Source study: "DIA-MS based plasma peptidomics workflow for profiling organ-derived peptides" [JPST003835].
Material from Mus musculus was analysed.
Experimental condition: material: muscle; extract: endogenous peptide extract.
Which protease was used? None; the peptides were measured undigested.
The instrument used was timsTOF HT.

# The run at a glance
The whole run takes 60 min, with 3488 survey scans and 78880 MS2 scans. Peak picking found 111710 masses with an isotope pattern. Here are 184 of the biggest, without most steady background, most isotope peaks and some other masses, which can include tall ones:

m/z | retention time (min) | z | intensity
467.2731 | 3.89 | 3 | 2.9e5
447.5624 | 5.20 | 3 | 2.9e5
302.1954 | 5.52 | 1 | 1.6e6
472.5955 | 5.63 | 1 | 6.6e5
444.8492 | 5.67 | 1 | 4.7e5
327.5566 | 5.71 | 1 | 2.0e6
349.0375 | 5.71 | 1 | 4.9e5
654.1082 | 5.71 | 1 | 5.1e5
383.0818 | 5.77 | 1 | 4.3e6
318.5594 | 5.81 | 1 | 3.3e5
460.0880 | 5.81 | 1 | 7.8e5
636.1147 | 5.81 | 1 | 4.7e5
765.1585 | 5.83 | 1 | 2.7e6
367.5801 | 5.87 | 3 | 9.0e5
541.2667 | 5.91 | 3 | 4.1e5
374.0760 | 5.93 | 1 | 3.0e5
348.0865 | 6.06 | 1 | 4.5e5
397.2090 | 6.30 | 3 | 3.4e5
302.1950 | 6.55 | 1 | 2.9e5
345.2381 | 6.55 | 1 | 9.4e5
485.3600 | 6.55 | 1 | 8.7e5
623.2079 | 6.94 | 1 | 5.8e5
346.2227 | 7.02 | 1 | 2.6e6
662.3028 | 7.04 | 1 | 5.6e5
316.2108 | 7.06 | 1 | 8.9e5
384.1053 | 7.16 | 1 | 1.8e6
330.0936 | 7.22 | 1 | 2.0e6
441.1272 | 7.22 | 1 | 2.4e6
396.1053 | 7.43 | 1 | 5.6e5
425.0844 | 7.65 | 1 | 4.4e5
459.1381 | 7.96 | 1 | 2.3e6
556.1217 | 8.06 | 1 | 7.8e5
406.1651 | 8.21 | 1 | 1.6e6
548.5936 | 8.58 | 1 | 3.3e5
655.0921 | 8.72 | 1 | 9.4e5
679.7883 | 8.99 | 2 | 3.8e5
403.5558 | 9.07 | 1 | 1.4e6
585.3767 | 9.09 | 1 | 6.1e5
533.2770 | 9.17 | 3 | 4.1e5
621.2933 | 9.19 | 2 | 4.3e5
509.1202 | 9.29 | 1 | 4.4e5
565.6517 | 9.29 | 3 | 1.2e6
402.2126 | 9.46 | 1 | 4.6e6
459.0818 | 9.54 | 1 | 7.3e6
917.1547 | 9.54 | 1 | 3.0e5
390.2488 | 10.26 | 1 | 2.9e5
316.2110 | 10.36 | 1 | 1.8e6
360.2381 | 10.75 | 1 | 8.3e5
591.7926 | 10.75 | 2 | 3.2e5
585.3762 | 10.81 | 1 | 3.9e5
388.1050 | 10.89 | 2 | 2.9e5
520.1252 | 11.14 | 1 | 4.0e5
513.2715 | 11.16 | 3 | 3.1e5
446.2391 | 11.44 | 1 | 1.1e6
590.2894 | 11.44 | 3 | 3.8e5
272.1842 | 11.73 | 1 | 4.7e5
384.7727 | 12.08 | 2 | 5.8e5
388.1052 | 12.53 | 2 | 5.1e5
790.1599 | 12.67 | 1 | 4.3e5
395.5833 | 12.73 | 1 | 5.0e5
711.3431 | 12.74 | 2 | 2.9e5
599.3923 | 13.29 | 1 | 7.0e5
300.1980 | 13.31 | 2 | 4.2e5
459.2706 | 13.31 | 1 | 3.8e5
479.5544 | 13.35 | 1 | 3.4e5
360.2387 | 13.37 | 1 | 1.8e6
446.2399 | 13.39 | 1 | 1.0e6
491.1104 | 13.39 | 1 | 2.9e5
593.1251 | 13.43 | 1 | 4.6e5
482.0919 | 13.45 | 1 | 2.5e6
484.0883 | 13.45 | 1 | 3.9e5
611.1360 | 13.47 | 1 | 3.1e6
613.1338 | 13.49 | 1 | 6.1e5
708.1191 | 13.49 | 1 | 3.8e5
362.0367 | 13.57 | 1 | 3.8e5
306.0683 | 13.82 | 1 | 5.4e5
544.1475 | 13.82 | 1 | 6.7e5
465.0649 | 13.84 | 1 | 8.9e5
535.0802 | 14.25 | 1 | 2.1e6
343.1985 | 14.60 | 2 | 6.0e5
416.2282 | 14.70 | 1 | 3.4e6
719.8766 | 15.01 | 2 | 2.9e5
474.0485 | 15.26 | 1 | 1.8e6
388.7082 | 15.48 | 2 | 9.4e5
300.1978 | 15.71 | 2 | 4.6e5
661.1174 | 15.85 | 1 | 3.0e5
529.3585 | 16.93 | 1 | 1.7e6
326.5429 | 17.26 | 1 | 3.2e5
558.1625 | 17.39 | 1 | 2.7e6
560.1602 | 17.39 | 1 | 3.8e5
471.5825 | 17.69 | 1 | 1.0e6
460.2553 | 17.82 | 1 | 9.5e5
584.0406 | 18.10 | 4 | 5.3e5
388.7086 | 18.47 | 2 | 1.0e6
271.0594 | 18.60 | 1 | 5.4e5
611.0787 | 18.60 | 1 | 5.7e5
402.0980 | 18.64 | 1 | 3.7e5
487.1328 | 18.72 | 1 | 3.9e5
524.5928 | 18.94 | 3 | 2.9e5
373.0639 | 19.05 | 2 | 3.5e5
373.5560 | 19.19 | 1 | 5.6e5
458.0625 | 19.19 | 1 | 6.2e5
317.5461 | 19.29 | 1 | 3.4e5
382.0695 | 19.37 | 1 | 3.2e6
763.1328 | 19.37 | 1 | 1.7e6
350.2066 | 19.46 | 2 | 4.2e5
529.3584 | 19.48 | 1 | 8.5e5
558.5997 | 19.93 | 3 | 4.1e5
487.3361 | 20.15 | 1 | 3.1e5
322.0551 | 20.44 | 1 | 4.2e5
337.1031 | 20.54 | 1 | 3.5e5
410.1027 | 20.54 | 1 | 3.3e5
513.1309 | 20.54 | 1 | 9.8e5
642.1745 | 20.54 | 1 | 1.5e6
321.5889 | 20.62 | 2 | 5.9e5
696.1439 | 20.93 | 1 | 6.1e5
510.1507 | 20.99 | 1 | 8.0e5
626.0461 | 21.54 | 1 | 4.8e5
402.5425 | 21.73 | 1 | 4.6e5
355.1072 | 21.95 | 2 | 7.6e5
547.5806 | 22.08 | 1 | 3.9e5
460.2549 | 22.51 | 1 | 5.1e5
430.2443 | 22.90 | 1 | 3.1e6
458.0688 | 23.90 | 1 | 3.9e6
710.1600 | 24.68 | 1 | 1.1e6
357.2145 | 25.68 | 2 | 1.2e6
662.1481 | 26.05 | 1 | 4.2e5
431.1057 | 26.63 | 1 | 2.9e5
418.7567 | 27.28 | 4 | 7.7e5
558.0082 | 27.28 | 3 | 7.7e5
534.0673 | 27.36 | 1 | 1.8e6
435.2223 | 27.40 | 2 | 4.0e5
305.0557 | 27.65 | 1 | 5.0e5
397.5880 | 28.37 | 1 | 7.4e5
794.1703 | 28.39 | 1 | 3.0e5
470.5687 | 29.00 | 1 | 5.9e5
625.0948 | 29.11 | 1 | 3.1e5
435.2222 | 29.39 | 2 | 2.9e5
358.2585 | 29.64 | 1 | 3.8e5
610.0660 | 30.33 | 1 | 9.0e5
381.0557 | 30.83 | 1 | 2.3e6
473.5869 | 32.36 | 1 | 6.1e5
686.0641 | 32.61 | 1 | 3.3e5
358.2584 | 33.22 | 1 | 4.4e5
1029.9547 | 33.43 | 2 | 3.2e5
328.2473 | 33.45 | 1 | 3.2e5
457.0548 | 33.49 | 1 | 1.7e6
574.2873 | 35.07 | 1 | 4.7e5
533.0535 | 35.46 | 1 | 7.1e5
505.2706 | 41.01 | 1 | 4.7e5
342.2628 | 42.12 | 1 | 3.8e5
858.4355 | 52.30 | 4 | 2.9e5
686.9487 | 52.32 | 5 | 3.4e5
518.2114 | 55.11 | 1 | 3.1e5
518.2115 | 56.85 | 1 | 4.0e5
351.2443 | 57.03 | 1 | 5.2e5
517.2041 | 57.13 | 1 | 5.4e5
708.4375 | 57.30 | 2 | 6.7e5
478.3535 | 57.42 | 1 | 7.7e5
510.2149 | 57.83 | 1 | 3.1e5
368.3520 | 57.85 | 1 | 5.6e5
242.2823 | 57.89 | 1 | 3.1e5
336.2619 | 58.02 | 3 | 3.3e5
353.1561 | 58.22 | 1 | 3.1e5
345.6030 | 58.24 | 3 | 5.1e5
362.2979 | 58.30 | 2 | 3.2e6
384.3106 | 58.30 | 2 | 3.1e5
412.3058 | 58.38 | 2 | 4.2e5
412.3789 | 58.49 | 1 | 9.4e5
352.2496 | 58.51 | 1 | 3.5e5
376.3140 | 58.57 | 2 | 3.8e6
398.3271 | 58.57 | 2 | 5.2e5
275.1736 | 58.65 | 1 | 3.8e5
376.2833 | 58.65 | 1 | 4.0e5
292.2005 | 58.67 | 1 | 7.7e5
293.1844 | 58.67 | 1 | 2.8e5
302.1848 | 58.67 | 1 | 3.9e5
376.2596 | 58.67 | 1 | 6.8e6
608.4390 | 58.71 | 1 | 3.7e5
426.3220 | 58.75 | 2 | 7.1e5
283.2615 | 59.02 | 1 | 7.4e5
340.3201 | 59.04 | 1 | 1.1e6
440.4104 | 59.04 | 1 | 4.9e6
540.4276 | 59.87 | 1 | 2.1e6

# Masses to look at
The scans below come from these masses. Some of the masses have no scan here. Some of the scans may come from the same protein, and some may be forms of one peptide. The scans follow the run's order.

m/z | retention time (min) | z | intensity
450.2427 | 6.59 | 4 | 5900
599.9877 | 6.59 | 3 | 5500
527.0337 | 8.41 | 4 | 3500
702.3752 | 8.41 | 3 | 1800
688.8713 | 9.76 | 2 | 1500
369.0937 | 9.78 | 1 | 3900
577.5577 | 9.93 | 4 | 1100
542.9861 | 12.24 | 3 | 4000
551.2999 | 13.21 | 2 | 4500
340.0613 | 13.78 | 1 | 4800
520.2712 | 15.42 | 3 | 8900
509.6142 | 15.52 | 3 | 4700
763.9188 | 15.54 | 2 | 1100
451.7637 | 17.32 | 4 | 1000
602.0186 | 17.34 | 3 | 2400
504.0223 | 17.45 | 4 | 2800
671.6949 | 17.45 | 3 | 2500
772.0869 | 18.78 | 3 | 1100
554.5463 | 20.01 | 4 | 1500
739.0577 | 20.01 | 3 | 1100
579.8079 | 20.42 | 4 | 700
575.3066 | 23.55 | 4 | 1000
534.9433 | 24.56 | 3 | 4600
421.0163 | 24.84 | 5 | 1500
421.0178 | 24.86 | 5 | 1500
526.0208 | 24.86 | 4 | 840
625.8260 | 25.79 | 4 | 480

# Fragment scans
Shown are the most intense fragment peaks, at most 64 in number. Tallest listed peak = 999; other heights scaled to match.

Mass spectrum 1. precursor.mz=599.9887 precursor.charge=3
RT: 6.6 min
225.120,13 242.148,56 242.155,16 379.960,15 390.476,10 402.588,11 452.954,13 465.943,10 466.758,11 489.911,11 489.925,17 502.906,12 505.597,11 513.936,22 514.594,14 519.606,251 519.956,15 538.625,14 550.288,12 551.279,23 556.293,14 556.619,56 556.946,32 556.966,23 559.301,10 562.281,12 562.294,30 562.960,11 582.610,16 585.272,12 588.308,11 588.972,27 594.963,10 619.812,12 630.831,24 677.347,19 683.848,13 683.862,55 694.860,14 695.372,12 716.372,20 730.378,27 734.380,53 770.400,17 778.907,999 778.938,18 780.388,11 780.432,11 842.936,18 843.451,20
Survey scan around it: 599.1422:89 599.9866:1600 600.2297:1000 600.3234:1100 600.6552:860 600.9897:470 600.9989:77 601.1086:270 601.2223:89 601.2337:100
Interpretation: IQPAQEQARKEAEKTA
ID confidence: strong, 90%
Protein: Titin (Ttn, A2ASS6)
Identified fragments: 466.758 y8 2+, 630.831 y11 2+, 694.860 y12 2+, 730.378 y13 2+, 778.907 y14 2+, 519.606 y14 3+, 842.936 y15 2+, 562.294 y15 3+, 242.148 b2, 770.400 y14-NH3 2+, 225.120 b2-NH3

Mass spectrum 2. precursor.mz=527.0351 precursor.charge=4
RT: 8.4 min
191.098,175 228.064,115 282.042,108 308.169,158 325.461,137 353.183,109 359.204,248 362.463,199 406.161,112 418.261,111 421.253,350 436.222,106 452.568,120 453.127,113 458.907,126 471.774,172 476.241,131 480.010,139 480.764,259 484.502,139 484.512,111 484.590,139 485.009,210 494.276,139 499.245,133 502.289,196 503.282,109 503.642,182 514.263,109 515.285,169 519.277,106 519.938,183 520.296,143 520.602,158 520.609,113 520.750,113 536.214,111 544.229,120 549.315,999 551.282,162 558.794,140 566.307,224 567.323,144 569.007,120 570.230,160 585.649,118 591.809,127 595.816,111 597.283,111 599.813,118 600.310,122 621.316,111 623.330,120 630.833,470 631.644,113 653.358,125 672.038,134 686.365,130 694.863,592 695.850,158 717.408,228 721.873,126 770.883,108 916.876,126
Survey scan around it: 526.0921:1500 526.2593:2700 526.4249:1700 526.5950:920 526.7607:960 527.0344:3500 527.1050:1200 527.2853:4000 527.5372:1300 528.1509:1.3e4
Relative to scan 1, this peptide measures about 307.17 Da heavier. Shared peaks include scan 1's y11 2+ and y12 2+. Moved by the same mass: scan 1's b2 to 549.315 (b5 here).
Interpretation: AVHIQPAQEQARKEAEKTA
ID confidence: strong, 90%
Protein: Titin (Ttn, A2ASS6)
Identified fragments: 519.277 y5, 502.289 y9 2+, 566.307 y10 2+, 630.833 y11 2+, 694.863 y12 2+, 308.169 b3, 421.253 b4, 549.315 b5, 717.408 b7, 359.204 b7 2+, 721.873 y13-NH3 2+

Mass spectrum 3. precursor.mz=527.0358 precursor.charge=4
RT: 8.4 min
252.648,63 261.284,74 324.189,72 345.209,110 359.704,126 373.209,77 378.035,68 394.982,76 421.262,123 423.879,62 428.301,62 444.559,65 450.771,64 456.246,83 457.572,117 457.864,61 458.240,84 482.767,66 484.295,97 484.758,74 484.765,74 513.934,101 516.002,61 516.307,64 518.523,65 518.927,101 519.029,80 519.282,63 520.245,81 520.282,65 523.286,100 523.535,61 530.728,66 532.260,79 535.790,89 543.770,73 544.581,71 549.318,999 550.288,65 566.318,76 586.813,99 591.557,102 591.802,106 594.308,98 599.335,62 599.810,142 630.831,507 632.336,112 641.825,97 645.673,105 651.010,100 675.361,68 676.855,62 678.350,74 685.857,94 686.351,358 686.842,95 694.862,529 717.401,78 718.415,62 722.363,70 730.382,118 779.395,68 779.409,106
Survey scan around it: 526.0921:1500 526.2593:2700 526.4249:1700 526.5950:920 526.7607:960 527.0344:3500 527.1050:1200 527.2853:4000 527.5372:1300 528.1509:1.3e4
Same precursor as scan 2 and at about the same time. Recurring here: that scan's b4, b5, b7, y5, y10 2+, y11 2+ and y12 2+.
Interpretation: AVHIQPAQEQARKEAEKTA
ID confidence: strong, 90%
Protein: Titin (Ttn, A2ASS6)
Identified fragments: 519.282 y5, 566.318 y10 2+, 630.831 y11 2+, 694.862 y12 2+, 730.382 y13 2+, 645.673 y17 3+, 421.262 b4, 549.318 b5, 717.401 b7, 458.240 y8-NH3 2+, 685.857 y12-H2O 2+, 686.351 y12-NH3 2+

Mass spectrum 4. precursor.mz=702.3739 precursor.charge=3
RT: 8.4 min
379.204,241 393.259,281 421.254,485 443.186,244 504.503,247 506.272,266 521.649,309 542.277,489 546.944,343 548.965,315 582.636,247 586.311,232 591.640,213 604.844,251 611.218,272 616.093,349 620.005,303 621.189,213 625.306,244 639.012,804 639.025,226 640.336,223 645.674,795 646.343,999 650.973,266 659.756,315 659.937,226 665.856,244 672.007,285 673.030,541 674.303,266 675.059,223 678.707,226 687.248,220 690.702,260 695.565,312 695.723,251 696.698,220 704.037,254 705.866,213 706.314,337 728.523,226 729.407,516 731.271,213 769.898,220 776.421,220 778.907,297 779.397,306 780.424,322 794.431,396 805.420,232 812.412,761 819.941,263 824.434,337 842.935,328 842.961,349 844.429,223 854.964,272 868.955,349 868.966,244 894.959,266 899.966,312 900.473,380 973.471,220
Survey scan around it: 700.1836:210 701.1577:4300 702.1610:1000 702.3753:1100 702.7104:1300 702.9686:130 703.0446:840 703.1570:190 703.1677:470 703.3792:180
Interpretation: AVHIQPAQEQARKEAEKTA
ID confidence: weak, 60%
Protein: Titin (Ttn, A2ASS6), if the peptide is right
Identified fragments: 776.421 y7, 778.907 y14 2+, 842.935 y15 2+, 645.674 y17 3+, 421.254 b4, 729.407 b13 2+, 769.898 y14-H2O 2+, 393.259 a4, 696.698 precursor-NH3 3+

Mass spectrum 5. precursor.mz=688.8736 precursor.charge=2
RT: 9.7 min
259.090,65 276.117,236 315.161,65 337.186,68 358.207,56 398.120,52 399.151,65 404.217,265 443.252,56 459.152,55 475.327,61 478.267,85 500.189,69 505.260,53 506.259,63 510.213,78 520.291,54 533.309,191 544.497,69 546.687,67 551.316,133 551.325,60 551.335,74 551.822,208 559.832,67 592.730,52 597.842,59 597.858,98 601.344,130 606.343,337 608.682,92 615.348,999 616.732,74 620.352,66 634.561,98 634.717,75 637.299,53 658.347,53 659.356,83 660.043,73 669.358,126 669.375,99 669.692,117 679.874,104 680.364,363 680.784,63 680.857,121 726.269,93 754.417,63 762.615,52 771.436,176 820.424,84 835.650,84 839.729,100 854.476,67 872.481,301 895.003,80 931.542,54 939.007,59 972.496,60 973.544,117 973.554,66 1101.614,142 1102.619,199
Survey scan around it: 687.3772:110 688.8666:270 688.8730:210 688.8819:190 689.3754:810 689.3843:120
Interpretation: TRITGEITTKQE
ID confidence: very strong, 99%
Protein: Titin (Ttn, A2ASS6)
Identified fragments: 276.117 y2, 404.217 y3, 505.260 y4, 658.347 b6, 771.436 b7, 872.481 b8, 973.544 b9, 1101.614 b10, 551.316 b10 2+, 615.348 b11 2+, 259.090 y2-NH3, 754.417 b7-NH3, 854.476 b8-H2O, 478.267 b9-H2O 2+, 606.343 b11-H2O 2+, 679.874 precursor-H2O 2+, 680.364 precursor-NH3 2+, 358.207 internal TKQ

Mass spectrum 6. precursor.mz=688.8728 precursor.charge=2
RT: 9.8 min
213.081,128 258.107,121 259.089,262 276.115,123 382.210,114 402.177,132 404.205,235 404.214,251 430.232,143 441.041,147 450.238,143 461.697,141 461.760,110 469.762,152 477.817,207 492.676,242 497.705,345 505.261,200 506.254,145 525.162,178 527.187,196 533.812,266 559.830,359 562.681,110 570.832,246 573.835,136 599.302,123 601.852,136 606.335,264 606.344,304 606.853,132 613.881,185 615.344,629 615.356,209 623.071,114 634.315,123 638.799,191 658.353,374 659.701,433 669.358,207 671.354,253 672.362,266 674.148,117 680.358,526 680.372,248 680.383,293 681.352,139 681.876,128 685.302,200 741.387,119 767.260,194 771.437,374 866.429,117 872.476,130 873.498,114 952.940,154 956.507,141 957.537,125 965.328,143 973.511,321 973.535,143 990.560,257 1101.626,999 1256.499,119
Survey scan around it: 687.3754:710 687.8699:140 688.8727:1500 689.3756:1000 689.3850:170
Same precursor as scan 5 and at about the same time. Recurring here: that scan's b7, b8, b9, b10, b11 2+, y2, y3 and y4.
Interpretation: TRITGEITTKQE
ID confidence: very strong, 99%
Protein: Titin (Ttn, A2ASS6)
Identified fragments: 276.115 y2, 404.214 y3, 505.261 y4, 658.353 b6, 771.437 b7, 872.476 b8, 973.535 b9, 1101.626 b10, 615.344 b11 2+, 258.107 y2-H2O, 259.089 y2-NH3, 956.507 b9-NH3, 606.344 b11-H2O 2+, 680.358 precursor-NH3 2+

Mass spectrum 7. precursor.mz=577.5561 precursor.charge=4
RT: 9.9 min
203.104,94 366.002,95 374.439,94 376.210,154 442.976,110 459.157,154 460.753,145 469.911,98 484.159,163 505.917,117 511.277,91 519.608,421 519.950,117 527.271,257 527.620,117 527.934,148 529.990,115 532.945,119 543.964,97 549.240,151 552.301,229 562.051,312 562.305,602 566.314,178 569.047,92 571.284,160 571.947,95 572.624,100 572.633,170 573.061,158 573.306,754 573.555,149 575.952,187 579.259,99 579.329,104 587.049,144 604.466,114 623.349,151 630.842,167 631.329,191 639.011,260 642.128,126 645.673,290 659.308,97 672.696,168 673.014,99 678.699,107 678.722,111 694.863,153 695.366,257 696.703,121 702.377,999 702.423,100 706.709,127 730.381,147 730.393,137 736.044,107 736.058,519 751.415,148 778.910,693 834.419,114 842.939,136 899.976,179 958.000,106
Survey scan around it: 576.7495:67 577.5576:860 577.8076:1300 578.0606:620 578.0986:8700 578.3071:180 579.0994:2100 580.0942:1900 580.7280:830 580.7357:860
Relative to scan 3, this peptide measures about 202.08 Da heavier. The peaks in common include that scan's y10 2+, y11 2+, y12 2+, y13 2+ and y17 3+. Moved by the same mass: scan 3's b4 to 623.349 (b6 here), b5 to 751.415 (b7 here).
Interpretation: TTAVHIQPAQEQARKEAEKTA
ID confidence: very strong, 99%
Protein: Titin (Ttn, A2ASS6)
Identified fragments: 566.314 y10 2+, 630.842 y11 2+, 694.863 y12 2+, 730.381 y13 2+, 778.910 y14 2+, 519.608 y14 3+, 842.939 y15 2+, 645.673 y17 3+, 678.699 y18 3+, 702.377 y19 3+, 736.058 y20 3+, 552.301 y20 4+, 203.104 b2, 623.349 b6, 751.415 b7, 376.210 b7 2+, 511.277 b14 3+, 834.419 y15-NH3 2+, 573.061 precursor-H2O 4+, 573.306 precursor-NH3 4+, 573.555 precursor-NH3 4+ isotope, 695.366 y12 2+ isotope

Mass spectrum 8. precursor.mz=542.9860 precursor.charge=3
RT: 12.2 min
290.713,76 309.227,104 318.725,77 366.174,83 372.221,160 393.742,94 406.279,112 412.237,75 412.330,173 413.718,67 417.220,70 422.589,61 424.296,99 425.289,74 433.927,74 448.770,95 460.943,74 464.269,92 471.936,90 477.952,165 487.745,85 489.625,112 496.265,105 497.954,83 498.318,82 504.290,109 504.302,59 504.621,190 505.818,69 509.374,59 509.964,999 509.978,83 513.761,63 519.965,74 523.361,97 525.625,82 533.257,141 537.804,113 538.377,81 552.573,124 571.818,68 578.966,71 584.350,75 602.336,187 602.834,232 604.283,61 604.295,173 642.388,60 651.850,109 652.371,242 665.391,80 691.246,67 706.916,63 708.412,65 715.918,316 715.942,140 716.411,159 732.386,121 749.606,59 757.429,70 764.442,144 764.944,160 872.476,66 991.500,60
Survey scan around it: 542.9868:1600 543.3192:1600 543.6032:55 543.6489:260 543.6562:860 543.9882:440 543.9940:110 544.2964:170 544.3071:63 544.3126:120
Interpretation: VPKVVISATKAKEQE
ID confidence: very strong, 99%
Protein: Titin (Ttn, A2ASS6)
Identified fragments: 533.257 y4, 604.295 y5, 732.386 y6, 417.220 y7 2+, 991.500 y9, 496.265 y9 2+, 602.336 y11 2+, 715.918 y13 2+, 764.442 y14 2+, 509.964 y14 3+, 424.296 b4, 523.361 b5, 318.725 b6 2+, 487.745 y9-NH3 2+, 706.916 y13-H2O 2+, 406.279 b4-H2O, 602.834 y11 2+ isotope, 764.944 y14 2+ isotope

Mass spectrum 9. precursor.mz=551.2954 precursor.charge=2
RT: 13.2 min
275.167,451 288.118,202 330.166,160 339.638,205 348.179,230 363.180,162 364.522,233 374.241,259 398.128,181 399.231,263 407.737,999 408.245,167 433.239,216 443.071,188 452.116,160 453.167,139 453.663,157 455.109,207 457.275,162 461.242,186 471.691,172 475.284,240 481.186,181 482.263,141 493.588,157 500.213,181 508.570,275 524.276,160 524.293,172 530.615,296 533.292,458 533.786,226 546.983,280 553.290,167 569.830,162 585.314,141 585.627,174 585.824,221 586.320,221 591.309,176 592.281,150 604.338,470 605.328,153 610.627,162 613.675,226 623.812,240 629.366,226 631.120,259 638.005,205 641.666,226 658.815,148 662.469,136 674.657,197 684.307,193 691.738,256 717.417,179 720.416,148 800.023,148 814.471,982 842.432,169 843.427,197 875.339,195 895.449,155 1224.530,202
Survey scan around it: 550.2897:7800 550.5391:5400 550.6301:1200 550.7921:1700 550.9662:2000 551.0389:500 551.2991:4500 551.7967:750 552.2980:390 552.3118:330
Interpretation: EGTPLETVQK
ID confidence: very strong, 99%
Protein: NADH dehydrogenase [ubiquinone] 1 beta subcomplex subunit 3 (Ndufb3, Q9CQZ6)
Identified fragments: 275.167 y2, 374.241 y3, 475.284 y4, 604.338 y5, 717.417 y6, 814.471 y7, 407.737 y7 2+, 288.118 b3, 457.275 y4-H2O, 586.320 y5-H2O, 399.231 y7-NH3 2+, 330.166 internal ETV

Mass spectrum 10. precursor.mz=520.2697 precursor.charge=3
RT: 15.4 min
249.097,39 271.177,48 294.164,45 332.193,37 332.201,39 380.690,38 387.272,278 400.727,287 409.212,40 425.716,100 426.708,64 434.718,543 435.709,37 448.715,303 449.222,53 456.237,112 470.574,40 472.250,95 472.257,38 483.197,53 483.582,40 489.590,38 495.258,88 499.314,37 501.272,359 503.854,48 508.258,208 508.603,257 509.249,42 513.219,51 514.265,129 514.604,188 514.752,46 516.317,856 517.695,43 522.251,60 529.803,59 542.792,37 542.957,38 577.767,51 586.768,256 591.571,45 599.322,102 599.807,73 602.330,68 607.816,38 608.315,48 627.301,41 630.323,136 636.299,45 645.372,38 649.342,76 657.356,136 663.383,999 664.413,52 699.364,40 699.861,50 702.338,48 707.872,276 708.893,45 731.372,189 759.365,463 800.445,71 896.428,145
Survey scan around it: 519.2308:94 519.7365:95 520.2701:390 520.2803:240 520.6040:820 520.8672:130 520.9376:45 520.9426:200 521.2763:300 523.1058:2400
Interpretation: GSTVREEHFEVLR
ID confidence: very strong, 99%
Protein: Titin (Ttn, A2ASS6)
Identified fragments: 387.272 y3, 516.317 y4, 663.383 y5, 332.193 y5 2+, 800.445 y6, 400.727 y6 2+, 607.816 y9 2+, 657.356 y10 2+, 707.872 y11 2+, 472.250 y11 3+, 501.272 b5, 630.323 b6, 759.365 b7, 896.428 b8, 448.715 b8 2+, 522.251 b9 2+, 586.768 b10 2+, 636.299 b11 2+, 271.177 y2-NH3, 645.372 y5-H2O, 456.237 y7-H2O 2+, 699.364 y11-NH3 2+, 577.767 b10-H2O 2+, 627.301 b11-H2O 2+, 602.330 a6, 731.372 a7, 514.265 precursor-H2O 3+, 514.604 precursor-NH3 3+, 608.315 y9 2+ isotope, 699.861 y11-NH3 2+ isotope

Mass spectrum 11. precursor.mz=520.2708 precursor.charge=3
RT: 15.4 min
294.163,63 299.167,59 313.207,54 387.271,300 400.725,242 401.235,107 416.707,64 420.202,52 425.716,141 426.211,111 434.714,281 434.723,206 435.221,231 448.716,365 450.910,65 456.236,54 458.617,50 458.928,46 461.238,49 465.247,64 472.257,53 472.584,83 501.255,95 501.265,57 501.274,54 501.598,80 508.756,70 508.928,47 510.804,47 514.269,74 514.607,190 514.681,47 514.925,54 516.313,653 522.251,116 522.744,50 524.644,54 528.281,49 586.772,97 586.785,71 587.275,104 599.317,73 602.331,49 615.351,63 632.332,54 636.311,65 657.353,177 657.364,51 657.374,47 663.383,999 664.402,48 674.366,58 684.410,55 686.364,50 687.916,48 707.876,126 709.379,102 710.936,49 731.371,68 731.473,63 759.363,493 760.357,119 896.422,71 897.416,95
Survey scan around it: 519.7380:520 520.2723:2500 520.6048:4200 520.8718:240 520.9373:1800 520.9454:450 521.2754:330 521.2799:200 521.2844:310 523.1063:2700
Same precursor as scan 10 and at about the same time. The peaks in common include scan 10's b11 2+, y3, y4, y5, y6 2+, y10 2+, y11 2+ and y11 3+.
Interpretation: GSTVREEHFEVLR
ID confidence: very strong, 99%
Protein: Titin (Ttn, A2ASS6)
Identified fragments: 387.271 y3, 516.313 y4, 663.383 y5, 400.725 y6 2+, 465.247 y7 2+, 657.353 y10 2+, 707.876 y11 2+, 472.257 y11 3+, 501.265 y12 3+, 501.274 b5, 759.363 b7, 896.422 b8, 448.716 b8 2+, 522.251 b9 2+, 586.772 b10 2+, 636.311 b11 2+, 456.236 y7-H2O 2+, 731.371 a7, 514.269 precursor-H2O 3+, 501.598 y12 3+ isotope, 587.275 b10 2+ isotope

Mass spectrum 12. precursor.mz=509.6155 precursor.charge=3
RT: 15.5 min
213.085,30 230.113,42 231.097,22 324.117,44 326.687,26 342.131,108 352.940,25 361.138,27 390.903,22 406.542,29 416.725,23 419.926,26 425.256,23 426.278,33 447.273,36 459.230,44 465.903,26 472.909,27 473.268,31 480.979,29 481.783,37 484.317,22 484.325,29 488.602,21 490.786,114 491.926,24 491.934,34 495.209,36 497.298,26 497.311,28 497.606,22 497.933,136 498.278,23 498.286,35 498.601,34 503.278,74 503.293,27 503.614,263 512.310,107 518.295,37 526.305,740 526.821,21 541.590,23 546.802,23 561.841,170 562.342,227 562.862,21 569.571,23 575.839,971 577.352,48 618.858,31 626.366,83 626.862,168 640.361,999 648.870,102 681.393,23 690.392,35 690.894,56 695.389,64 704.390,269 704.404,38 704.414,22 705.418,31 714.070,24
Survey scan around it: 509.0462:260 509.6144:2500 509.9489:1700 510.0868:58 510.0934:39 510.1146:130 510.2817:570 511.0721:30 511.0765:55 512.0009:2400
Interpretation: ARVREPAISAVEQT
ID confidence: strong, 90%
Protein: Titin (Ttn, A2ASS6)
Identified fragments: 447.273 b8 2+, 490.786 b9 2+, 526.305 b10 2+, 575.839 b11 2+, 640.361 b12 2+, 704.390 b13 2+, 230.113 y2-H2O, 231.097 y2-NH3, 481.783 b9-H2O 2+, 695.389 b13-H2O 2+, 503.614 precursor-H2O 3+

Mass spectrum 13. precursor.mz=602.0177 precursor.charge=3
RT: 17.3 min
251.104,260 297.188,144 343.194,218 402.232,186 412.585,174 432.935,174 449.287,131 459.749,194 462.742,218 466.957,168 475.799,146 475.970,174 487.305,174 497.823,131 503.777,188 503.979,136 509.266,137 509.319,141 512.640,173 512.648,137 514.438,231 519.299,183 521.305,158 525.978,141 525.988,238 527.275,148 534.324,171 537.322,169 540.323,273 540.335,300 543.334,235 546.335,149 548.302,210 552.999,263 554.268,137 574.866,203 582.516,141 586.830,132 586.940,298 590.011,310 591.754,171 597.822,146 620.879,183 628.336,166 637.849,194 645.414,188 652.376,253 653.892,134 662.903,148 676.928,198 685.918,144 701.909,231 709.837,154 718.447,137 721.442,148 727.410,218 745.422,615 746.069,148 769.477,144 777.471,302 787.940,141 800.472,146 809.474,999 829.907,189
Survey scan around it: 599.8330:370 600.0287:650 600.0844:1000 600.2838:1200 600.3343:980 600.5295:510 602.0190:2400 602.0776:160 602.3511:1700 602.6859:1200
Interpretation: SVKSPLLIRKTQTTTM
ID confidence: strong, 90%
Protein: Titin (Ttn, A2ASS6)
Identified fragments: 251.104 y2, 701.909 y12 2+, 745.422 y13 2+, 809.474 y14 2+, 402.232 b4, 497.823 b9 2+, 777.471 b14 2+, 800.472 y14-H2O 2+, 297.188 b3-H2O, 718.447 b13-NH3 2+

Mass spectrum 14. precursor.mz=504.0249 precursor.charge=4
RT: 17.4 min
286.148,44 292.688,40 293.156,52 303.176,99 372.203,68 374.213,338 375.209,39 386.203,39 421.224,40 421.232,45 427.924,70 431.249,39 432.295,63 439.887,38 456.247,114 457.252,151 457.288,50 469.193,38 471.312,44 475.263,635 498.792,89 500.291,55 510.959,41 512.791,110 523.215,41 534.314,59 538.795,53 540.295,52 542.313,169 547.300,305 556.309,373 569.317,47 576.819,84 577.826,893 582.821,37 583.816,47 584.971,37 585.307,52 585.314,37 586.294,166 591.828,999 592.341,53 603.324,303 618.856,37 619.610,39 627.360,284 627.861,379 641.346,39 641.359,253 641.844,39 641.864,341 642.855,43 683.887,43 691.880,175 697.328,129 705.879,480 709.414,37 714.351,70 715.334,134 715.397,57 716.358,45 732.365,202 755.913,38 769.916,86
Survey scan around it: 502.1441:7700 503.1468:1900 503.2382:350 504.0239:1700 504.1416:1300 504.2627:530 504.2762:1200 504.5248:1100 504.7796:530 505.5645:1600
Interpretation: MARVREPAISAVEQTAQR
ID confidence: very strong, 99%
Protein: Titin (Ttn, A2ASS6)
Identified fragments: 303.176 y2, 374.213 y3, 475.263 y4, 603.324 y5, 732.365 y6, 372.203 b6 2+, 456.247 b8 2+, 512.791 b9 2+, 556.309 b10 2+, 591.828 b11 2+, 641.359 b12 2+, 705.879 b13 2+, 769.916 b14 2+, 547.300 b15 3+, 286.148 y2-NH3, 457.252 y4-H2O, 585.307 y5-H2O, 586.294 y5-NH3, 293.156 y5-H2O 2+, 714.351 y6-H2O, 715.334 y6-NH3, 582.821 b11-H2O 2+, 641.864 b12 2+ isotope

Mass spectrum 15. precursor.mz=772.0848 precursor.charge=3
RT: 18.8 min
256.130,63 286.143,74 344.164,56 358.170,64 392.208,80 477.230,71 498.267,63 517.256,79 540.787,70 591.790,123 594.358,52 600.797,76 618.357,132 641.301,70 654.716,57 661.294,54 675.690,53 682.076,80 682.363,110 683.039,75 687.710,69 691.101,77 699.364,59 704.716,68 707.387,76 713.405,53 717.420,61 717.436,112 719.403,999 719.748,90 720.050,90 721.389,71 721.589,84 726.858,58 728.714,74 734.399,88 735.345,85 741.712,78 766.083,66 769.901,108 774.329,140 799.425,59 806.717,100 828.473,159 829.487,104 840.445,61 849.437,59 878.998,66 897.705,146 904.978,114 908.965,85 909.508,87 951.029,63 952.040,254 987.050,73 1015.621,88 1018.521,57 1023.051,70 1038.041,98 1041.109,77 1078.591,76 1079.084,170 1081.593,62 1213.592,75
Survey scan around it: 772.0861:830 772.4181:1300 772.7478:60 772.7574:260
Interpretation: SAPSASGTPNKETAGLKVGVSSRI
ID confidence: strong, 90%
Protein: Caldesmon 1 (Cald1, E9QA15)
Identified fragments: 618.357 y6, 717.420 y7, 1015.621 y10, 594.358 y12 2+, 828.473 y16 2+, 878.998 y17 2+, 951.029 y19 2+, 1078.591 y22 2+, 256.130 b3, 799.425 b17 2+, 641.301 b8-H2O, 726.858 b16-NH3 2+, 840.445 b18-NH3 2+, 766.083 precursor-H2O 3+, 1079.084 y22 2+ isotope

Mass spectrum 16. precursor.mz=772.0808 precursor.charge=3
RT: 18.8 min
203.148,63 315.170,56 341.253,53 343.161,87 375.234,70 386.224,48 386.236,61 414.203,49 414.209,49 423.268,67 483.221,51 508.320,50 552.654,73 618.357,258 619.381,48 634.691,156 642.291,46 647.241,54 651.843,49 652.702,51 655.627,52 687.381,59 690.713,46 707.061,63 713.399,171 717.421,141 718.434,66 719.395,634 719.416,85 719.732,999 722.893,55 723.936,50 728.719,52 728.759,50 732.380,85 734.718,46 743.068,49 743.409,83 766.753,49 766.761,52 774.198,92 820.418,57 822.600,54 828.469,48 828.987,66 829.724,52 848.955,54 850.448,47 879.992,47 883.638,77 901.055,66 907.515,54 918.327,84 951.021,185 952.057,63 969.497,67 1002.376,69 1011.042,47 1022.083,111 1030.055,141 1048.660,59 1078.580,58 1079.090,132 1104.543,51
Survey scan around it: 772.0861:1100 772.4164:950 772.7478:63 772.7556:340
Same precursor as scan 15 and at about the same time. Shared peaks include that scan's y6, y7, y16 2+, y19 2+ and y22 2+.
Interpretation: SAPSASGTPNKETAGLKVGVSSRI
ID confidence: strong, 90%
Protein: Caldesmon 1 (Cald1, E9QA15)
Identified fragments: 375.234 y3, 618.357 y6, 717.421 y7, 423.268 y8 2+, 508.320 y10 2+, 828.469 y16 2+, 907.515 y18 2+, 951.021 y19 2+, 1030.055 y21 2+, 1078.580 y22 2+, 719.395 y22 3+, 743.068 y23 3+, 343.161 b4, 414.203 b5, 848.955 b18 2+, 483.221 b6-H2O, 341.253 internal LKV, 719.732 y22 3+ isotope, 743.409 y23 3+ isotope, 1079.090 y22 2+ isotope

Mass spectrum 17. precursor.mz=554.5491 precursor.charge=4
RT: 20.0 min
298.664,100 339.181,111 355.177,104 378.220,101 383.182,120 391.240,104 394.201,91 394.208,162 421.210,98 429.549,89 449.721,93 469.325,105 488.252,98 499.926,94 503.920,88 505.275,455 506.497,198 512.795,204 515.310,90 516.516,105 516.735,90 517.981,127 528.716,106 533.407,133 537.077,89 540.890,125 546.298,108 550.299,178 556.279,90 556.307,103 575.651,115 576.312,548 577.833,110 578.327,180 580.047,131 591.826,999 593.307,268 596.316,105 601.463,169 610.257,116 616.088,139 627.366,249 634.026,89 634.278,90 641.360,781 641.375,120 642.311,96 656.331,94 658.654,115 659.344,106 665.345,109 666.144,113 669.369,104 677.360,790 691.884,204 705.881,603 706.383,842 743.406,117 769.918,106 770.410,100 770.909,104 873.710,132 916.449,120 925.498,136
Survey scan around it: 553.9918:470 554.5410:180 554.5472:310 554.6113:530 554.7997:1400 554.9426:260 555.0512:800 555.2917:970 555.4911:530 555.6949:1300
Relative to scan 14, the neutral mass is about 202.10 Da heavier. Recurring here: that scan's b9 2+, b10 2+, b11 2+, b12 2+, b13 2+ and b14 2+. Shifted by that mass: that scan's y2 to 505.275 (y4 here), y3 to 576.312 (y5 here), y4 to 677.360 (y6 here).
Interpretation: MARVREPAISAVEQTAQRTT
ID confidence: strong, 90%
Protein: Titin (Ttn, A2ASS6)
Identified fragments: 505.275 y4, 576.312 y5, 677.360 y6, 339.181 y6 2+, 743.406 b6, 512.795 b9 2+, 556.307 b10 2+, 591.826 b11 2+, 641.360 b12 2+, 705.881 b13 2+, 769.918 b14 2+, 488.252 y4-NH3, 659.344 y6-H2O, 394.208 y7-H2O 2+, 916.449 y8-H2O, 706.383 b13 2+ isotope

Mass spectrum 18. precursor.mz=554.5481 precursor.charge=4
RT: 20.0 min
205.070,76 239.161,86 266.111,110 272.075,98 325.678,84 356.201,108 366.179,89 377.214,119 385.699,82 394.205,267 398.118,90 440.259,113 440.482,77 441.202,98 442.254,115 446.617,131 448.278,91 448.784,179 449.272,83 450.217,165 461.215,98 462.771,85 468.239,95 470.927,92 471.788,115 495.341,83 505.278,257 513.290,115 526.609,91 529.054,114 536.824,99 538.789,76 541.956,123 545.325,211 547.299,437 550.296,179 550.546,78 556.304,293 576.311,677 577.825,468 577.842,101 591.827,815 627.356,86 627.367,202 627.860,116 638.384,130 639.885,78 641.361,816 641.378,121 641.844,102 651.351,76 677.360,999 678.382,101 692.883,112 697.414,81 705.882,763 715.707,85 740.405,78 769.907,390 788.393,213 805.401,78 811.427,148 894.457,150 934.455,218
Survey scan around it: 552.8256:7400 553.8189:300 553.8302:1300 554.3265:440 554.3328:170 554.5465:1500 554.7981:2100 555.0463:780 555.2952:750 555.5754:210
Same precursor as scan 17 and at about the same time. Recurring here: that scan's b10 2+, b11 2+, b12 2+, b13 2+, b14 2+, y4, y5 and y6.
Interpretation: MARVREPAISAVEQTAQRTT
ID confidence: strong, 90%
Protein: Titin (Ttn, A2ASS6)
Identified fragments: 377.214 y3, 505.278 y4, 576.311 y5, 677.360 y6, 805.401 y7, 934.455 y8, 556.304 b10 2+, 591.827 b11 2+, 641.361 b12 2+, 705.882 b13 2+, 470.927 b13 3+, 769.907 b14 2+, 547.299 b15 3+, 788.393 y7-NH3, 394.205 y7-H2O 2+, 894.457 b8-NH3, 811.427 b15-H2O 2+, 550.296 precursor-NH3 4+, 550.546 precursor-NH3 4+ isotope

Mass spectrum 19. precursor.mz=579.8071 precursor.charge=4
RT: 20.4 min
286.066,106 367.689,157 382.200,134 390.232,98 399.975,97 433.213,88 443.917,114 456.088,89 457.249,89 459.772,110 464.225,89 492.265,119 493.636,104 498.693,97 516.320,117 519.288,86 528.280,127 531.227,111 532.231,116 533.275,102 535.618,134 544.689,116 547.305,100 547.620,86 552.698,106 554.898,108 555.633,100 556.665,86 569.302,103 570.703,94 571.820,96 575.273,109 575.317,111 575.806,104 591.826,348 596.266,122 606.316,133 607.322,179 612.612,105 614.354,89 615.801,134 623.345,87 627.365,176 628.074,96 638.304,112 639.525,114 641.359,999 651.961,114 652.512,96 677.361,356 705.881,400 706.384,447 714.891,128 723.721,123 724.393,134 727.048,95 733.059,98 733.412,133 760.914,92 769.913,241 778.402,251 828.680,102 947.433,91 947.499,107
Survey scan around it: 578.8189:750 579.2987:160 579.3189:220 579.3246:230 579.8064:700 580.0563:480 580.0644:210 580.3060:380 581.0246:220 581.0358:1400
Against scan 17, this peptide measures about 101.03 Da heavier. Shared peaks include scan 17's b11 2+, b12 2+, b13 2+ and b14 2+. Moved by the same mass: scan 17's y4 to 606.316 (y5 here), y6 to 778.402 (y7 here).
Interpretation: MARVREPAISAVEQTAQRTTT
ID confidence: strong, 90%
Protein: Titin (Ttn, A2ASS6)
Identified fragments: 606.316 y5, 677.361 y6, 778.402 y7, 614.354 b5, 591.826 b11 2+, 641.359 b12 2+, 705.881 b13 2+, 769.913 b14 2+, 733.059 b20 3+, 638.304 y12-NH3 2+, 547.305 b10-H2O 2+, 760.914 b14-H2O 2+, 457.249 internal TAQR, 706.384 b13 2+ isotope

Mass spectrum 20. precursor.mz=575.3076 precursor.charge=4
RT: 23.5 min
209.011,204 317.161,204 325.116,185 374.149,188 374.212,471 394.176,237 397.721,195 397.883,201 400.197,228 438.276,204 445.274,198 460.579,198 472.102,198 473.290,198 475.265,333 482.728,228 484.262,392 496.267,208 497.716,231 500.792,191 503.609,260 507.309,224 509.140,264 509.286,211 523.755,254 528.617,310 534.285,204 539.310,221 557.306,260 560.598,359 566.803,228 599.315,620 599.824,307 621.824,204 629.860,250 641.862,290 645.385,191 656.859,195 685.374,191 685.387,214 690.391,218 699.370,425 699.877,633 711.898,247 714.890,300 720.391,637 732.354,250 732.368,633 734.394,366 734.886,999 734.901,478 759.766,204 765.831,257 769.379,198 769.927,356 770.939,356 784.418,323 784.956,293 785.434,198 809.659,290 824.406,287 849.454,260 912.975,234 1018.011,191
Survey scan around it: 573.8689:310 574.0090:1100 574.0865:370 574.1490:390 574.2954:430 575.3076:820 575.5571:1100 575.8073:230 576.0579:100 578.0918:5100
Compared with scan 14, the neutral mass is about 285.13 Da heavier. Shared peaks include that scan's y3, y4 and y6. Moved by the same mass, divided by the ion's charge: scan 14's b11 2+ to 734.394 (b14 2+ here).
Interpretation: AVDMARVREPAISAVEQTAQR
ID confidence: weak, 60%
Protein: Titin (Ttn, A2ASS6), if the peptide is right
Identified fragments: 374.212 y3, 475.265 y4, 732.368 y6, 734.394 b14 2+, 734.901 b14 2+ isotope

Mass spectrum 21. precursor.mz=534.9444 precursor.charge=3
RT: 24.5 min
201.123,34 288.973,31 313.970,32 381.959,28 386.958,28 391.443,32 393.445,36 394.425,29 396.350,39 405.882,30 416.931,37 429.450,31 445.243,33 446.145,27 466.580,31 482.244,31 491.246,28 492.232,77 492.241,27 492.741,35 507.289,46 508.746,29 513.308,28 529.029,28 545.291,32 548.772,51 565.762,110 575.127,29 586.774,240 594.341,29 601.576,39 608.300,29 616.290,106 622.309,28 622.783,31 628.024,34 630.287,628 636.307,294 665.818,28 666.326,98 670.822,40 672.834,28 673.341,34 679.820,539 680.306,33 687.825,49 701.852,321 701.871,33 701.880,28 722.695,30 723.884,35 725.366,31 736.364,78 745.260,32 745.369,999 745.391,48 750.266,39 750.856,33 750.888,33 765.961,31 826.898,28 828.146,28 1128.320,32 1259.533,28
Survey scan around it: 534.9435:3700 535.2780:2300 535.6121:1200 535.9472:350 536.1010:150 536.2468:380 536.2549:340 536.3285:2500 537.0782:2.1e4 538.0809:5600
Interpretation: ISGSTVREEHFEVL
ID confidence: very strong, 98%
Protein: Titin (Ttn, A2ASS6)
Identified fragments: 673.341 y11 2+, 701.852 y12 2+, 745.369 y13 2+, 201.123 b2, 545.291 b6, 548.772 b10 2+, 622.309 b11 2+, 736.364 b13 2+

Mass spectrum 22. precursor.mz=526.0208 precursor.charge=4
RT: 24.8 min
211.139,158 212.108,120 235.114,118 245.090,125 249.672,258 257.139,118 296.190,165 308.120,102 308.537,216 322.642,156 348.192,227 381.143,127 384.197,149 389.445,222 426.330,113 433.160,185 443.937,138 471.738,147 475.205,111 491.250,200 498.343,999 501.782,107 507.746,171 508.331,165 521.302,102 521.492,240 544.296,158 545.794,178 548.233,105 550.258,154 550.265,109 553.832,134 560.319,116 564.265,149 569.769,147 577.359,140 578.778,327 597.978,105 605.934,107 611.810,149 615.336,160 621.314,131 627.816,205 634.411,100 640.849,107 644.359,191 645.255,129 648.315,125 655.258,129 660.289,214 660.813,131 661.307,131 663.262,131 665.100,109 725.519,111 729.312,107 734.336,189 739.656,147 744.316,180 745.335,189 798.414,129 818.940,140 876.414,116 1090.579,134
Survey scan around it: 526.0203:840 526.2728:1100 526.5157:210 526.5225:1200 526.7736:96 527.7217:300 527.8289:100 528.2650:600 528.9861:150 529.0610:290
Interpretation: [Acetyl]-MHHQSVLHSGYFHPLLR
ID confidence: strong, 90%
Protein: Delta-aminolevulinic acid dehydratase (Alad, P10518)
Identified fragments: 498.343 y4, 249.672 y4 2+, 501.782 y8 2+, 663.262 b5, 550.258 b9 2+, 578.778 b10 2+, 660.289 b11 2+, 818.940 y14-NH3 2+, 645.255 b5-H2O, 744.316 b6-H2O, 569.769 b10-H2O 2+

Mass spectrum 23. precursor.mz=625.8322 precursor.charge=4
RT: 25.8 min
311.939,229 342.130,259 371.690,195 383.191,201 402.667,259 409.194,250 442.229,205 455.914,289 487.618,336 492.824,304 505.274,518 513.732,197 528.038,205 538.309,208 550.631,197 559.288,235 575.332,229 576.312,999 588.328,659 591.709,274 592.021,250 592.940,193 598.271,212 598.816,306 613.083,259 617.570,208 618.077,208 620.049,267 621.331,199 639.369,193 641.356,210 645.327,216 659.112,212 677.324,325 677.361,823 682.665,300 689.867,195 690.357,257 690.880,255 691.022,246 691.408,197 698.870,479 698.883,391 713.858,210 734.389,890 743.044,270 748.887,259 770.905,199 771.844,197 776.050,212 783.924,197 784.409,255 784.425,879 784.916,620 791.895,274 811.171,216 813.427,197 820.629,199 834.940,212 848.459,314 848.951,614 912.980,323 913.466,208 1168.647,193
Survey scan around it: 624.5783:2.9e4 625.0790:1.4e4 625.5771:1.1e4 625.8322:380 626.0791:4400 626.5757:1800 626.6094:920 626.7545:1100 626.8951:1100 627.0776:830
Against scan 17, the neutral mass is about 285.13 Da heavier. The peaks in common include that scan's y4, y5 and y6. Moved by the same mass, divided by the ion's charge: scan 17's b10 2+ to 698.870 (b13 2+ here), b11 2+ to 734.389 (b14 2+ here), b12 2+ to 783.924 (b15 2+ here), b13 2+ to 848.459 (b16 2+ here).
Interpretation: AVDMARVREPAISAVEQTAQRTT
ID confidence: strong, 90%
Protein: Titin (Ttn, A2ASS6)
Identified fragments: 505.274 y4, 576.312 y5, 677.361 y6, 598.816 b11 2+, 698.870 b13 2+, 734.389 b14 2+, 783.924 b15 2+, 848.459 b16 2+, 559.288 y5-NH3, 689.867 b13-H2O 2+, 690.357 b13-NH3 2+, 621.331 precursor-H2O 4+

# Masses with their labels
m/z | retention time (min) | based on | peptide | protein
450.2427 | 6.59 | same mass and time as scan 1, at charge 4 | IQPAQEQARKEAEKTA | Ttn
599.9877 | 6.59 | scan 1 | IQPAQEQARKEAEKTA | Ttn
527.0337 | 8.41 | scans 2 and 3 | AVHIQPAQEQARKEAEKTA | Ttn
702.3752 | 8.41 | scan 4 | AVHIQPAQEQARKEAEKTA (uncertain) | Ttn, if the peptide is right
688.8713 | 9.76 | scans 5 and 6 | TRITGEITTKQE | Ttn
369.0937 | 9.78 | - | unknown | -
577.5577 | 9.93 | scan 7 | TTAVHIQPAQEQARKEAEKTA | Ttn
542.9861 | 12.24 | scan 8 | VPKVVISATKAKEQE | Ttn
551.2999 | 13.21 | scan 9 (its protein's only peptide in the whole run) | EGTPLETVQK | Ndufb3 (rests on one peptide)
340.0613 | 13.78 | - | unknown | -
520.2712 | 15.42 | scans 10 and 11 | GSTVREEHFEVLR | Ttn
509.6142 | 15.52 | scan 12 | ARVREPAISAVEQT | Ttn
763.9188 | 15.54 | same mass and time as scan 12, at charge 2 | ARVREPAISAVEQT | Ttn
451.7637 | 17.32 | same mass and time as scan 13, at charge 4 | SVKSPLLIRKTQTTTM | Ttn
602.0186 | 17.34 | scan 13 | SVKSPLLIRKTQTTTM | Ttn
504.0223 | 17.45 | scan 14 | MARVREPAISAVEQTAQR | Ttn
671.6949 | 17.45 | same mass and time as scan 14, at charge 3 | MARVREPAISAVEQTAQR | Ttn
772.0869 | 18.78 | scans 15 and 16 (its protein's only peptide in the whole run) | SAPSASGTPNKETAGLKVGVSSRI | Cald1 (rests on one peptide)
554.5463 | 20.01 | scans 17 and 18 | MARVREPAISAVEQTAQRTT | Ttn
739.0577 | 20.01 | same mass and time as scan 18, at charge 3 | MARVREPAISAVEQTAQRTT | Ttn
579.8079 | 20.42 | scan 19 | MARVREPAISAVEQTAQRTTT | Ttn
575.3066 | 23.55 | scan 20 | AVDMARVREPAISAVEQTAQR (uncertain) | Ttn, if the peptide is right
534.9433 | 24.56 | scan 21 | ISGSTVREEHFEVL | Ttn
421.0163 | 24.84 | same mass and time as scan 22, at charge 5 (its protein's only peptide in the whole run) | [Acetyl]-MHHQSVLHSGYFHPLLR | Alad (rests on one peptide)
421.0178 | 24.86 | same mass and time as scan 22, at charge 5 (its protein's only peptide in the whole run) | [Acetyl]-MHHQSVLHSGYFHPLLR | Alad (rests on one peptide)
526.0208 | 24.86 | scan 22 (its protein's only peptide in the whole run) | [Acetyl]-MHHQSVLHSGYFHPLLR | Alad (rests on one peptide)
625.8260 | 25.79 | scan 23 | AVDMARVREPAISAVEQTAQRTT | Ttn

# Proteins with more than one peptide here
- Scans 1, 2, 3, 5, 6, 7, 8, 10, 11, 12, 13, 14, 17, 18, 19, 21 and 23: 13 peptides of Titin (Ttn, A2ASS6). These scans cover residues 319-334, 431-474, 521-547 and 909-923 of its 35213 residues. Scans 4 and 20 may belong here too.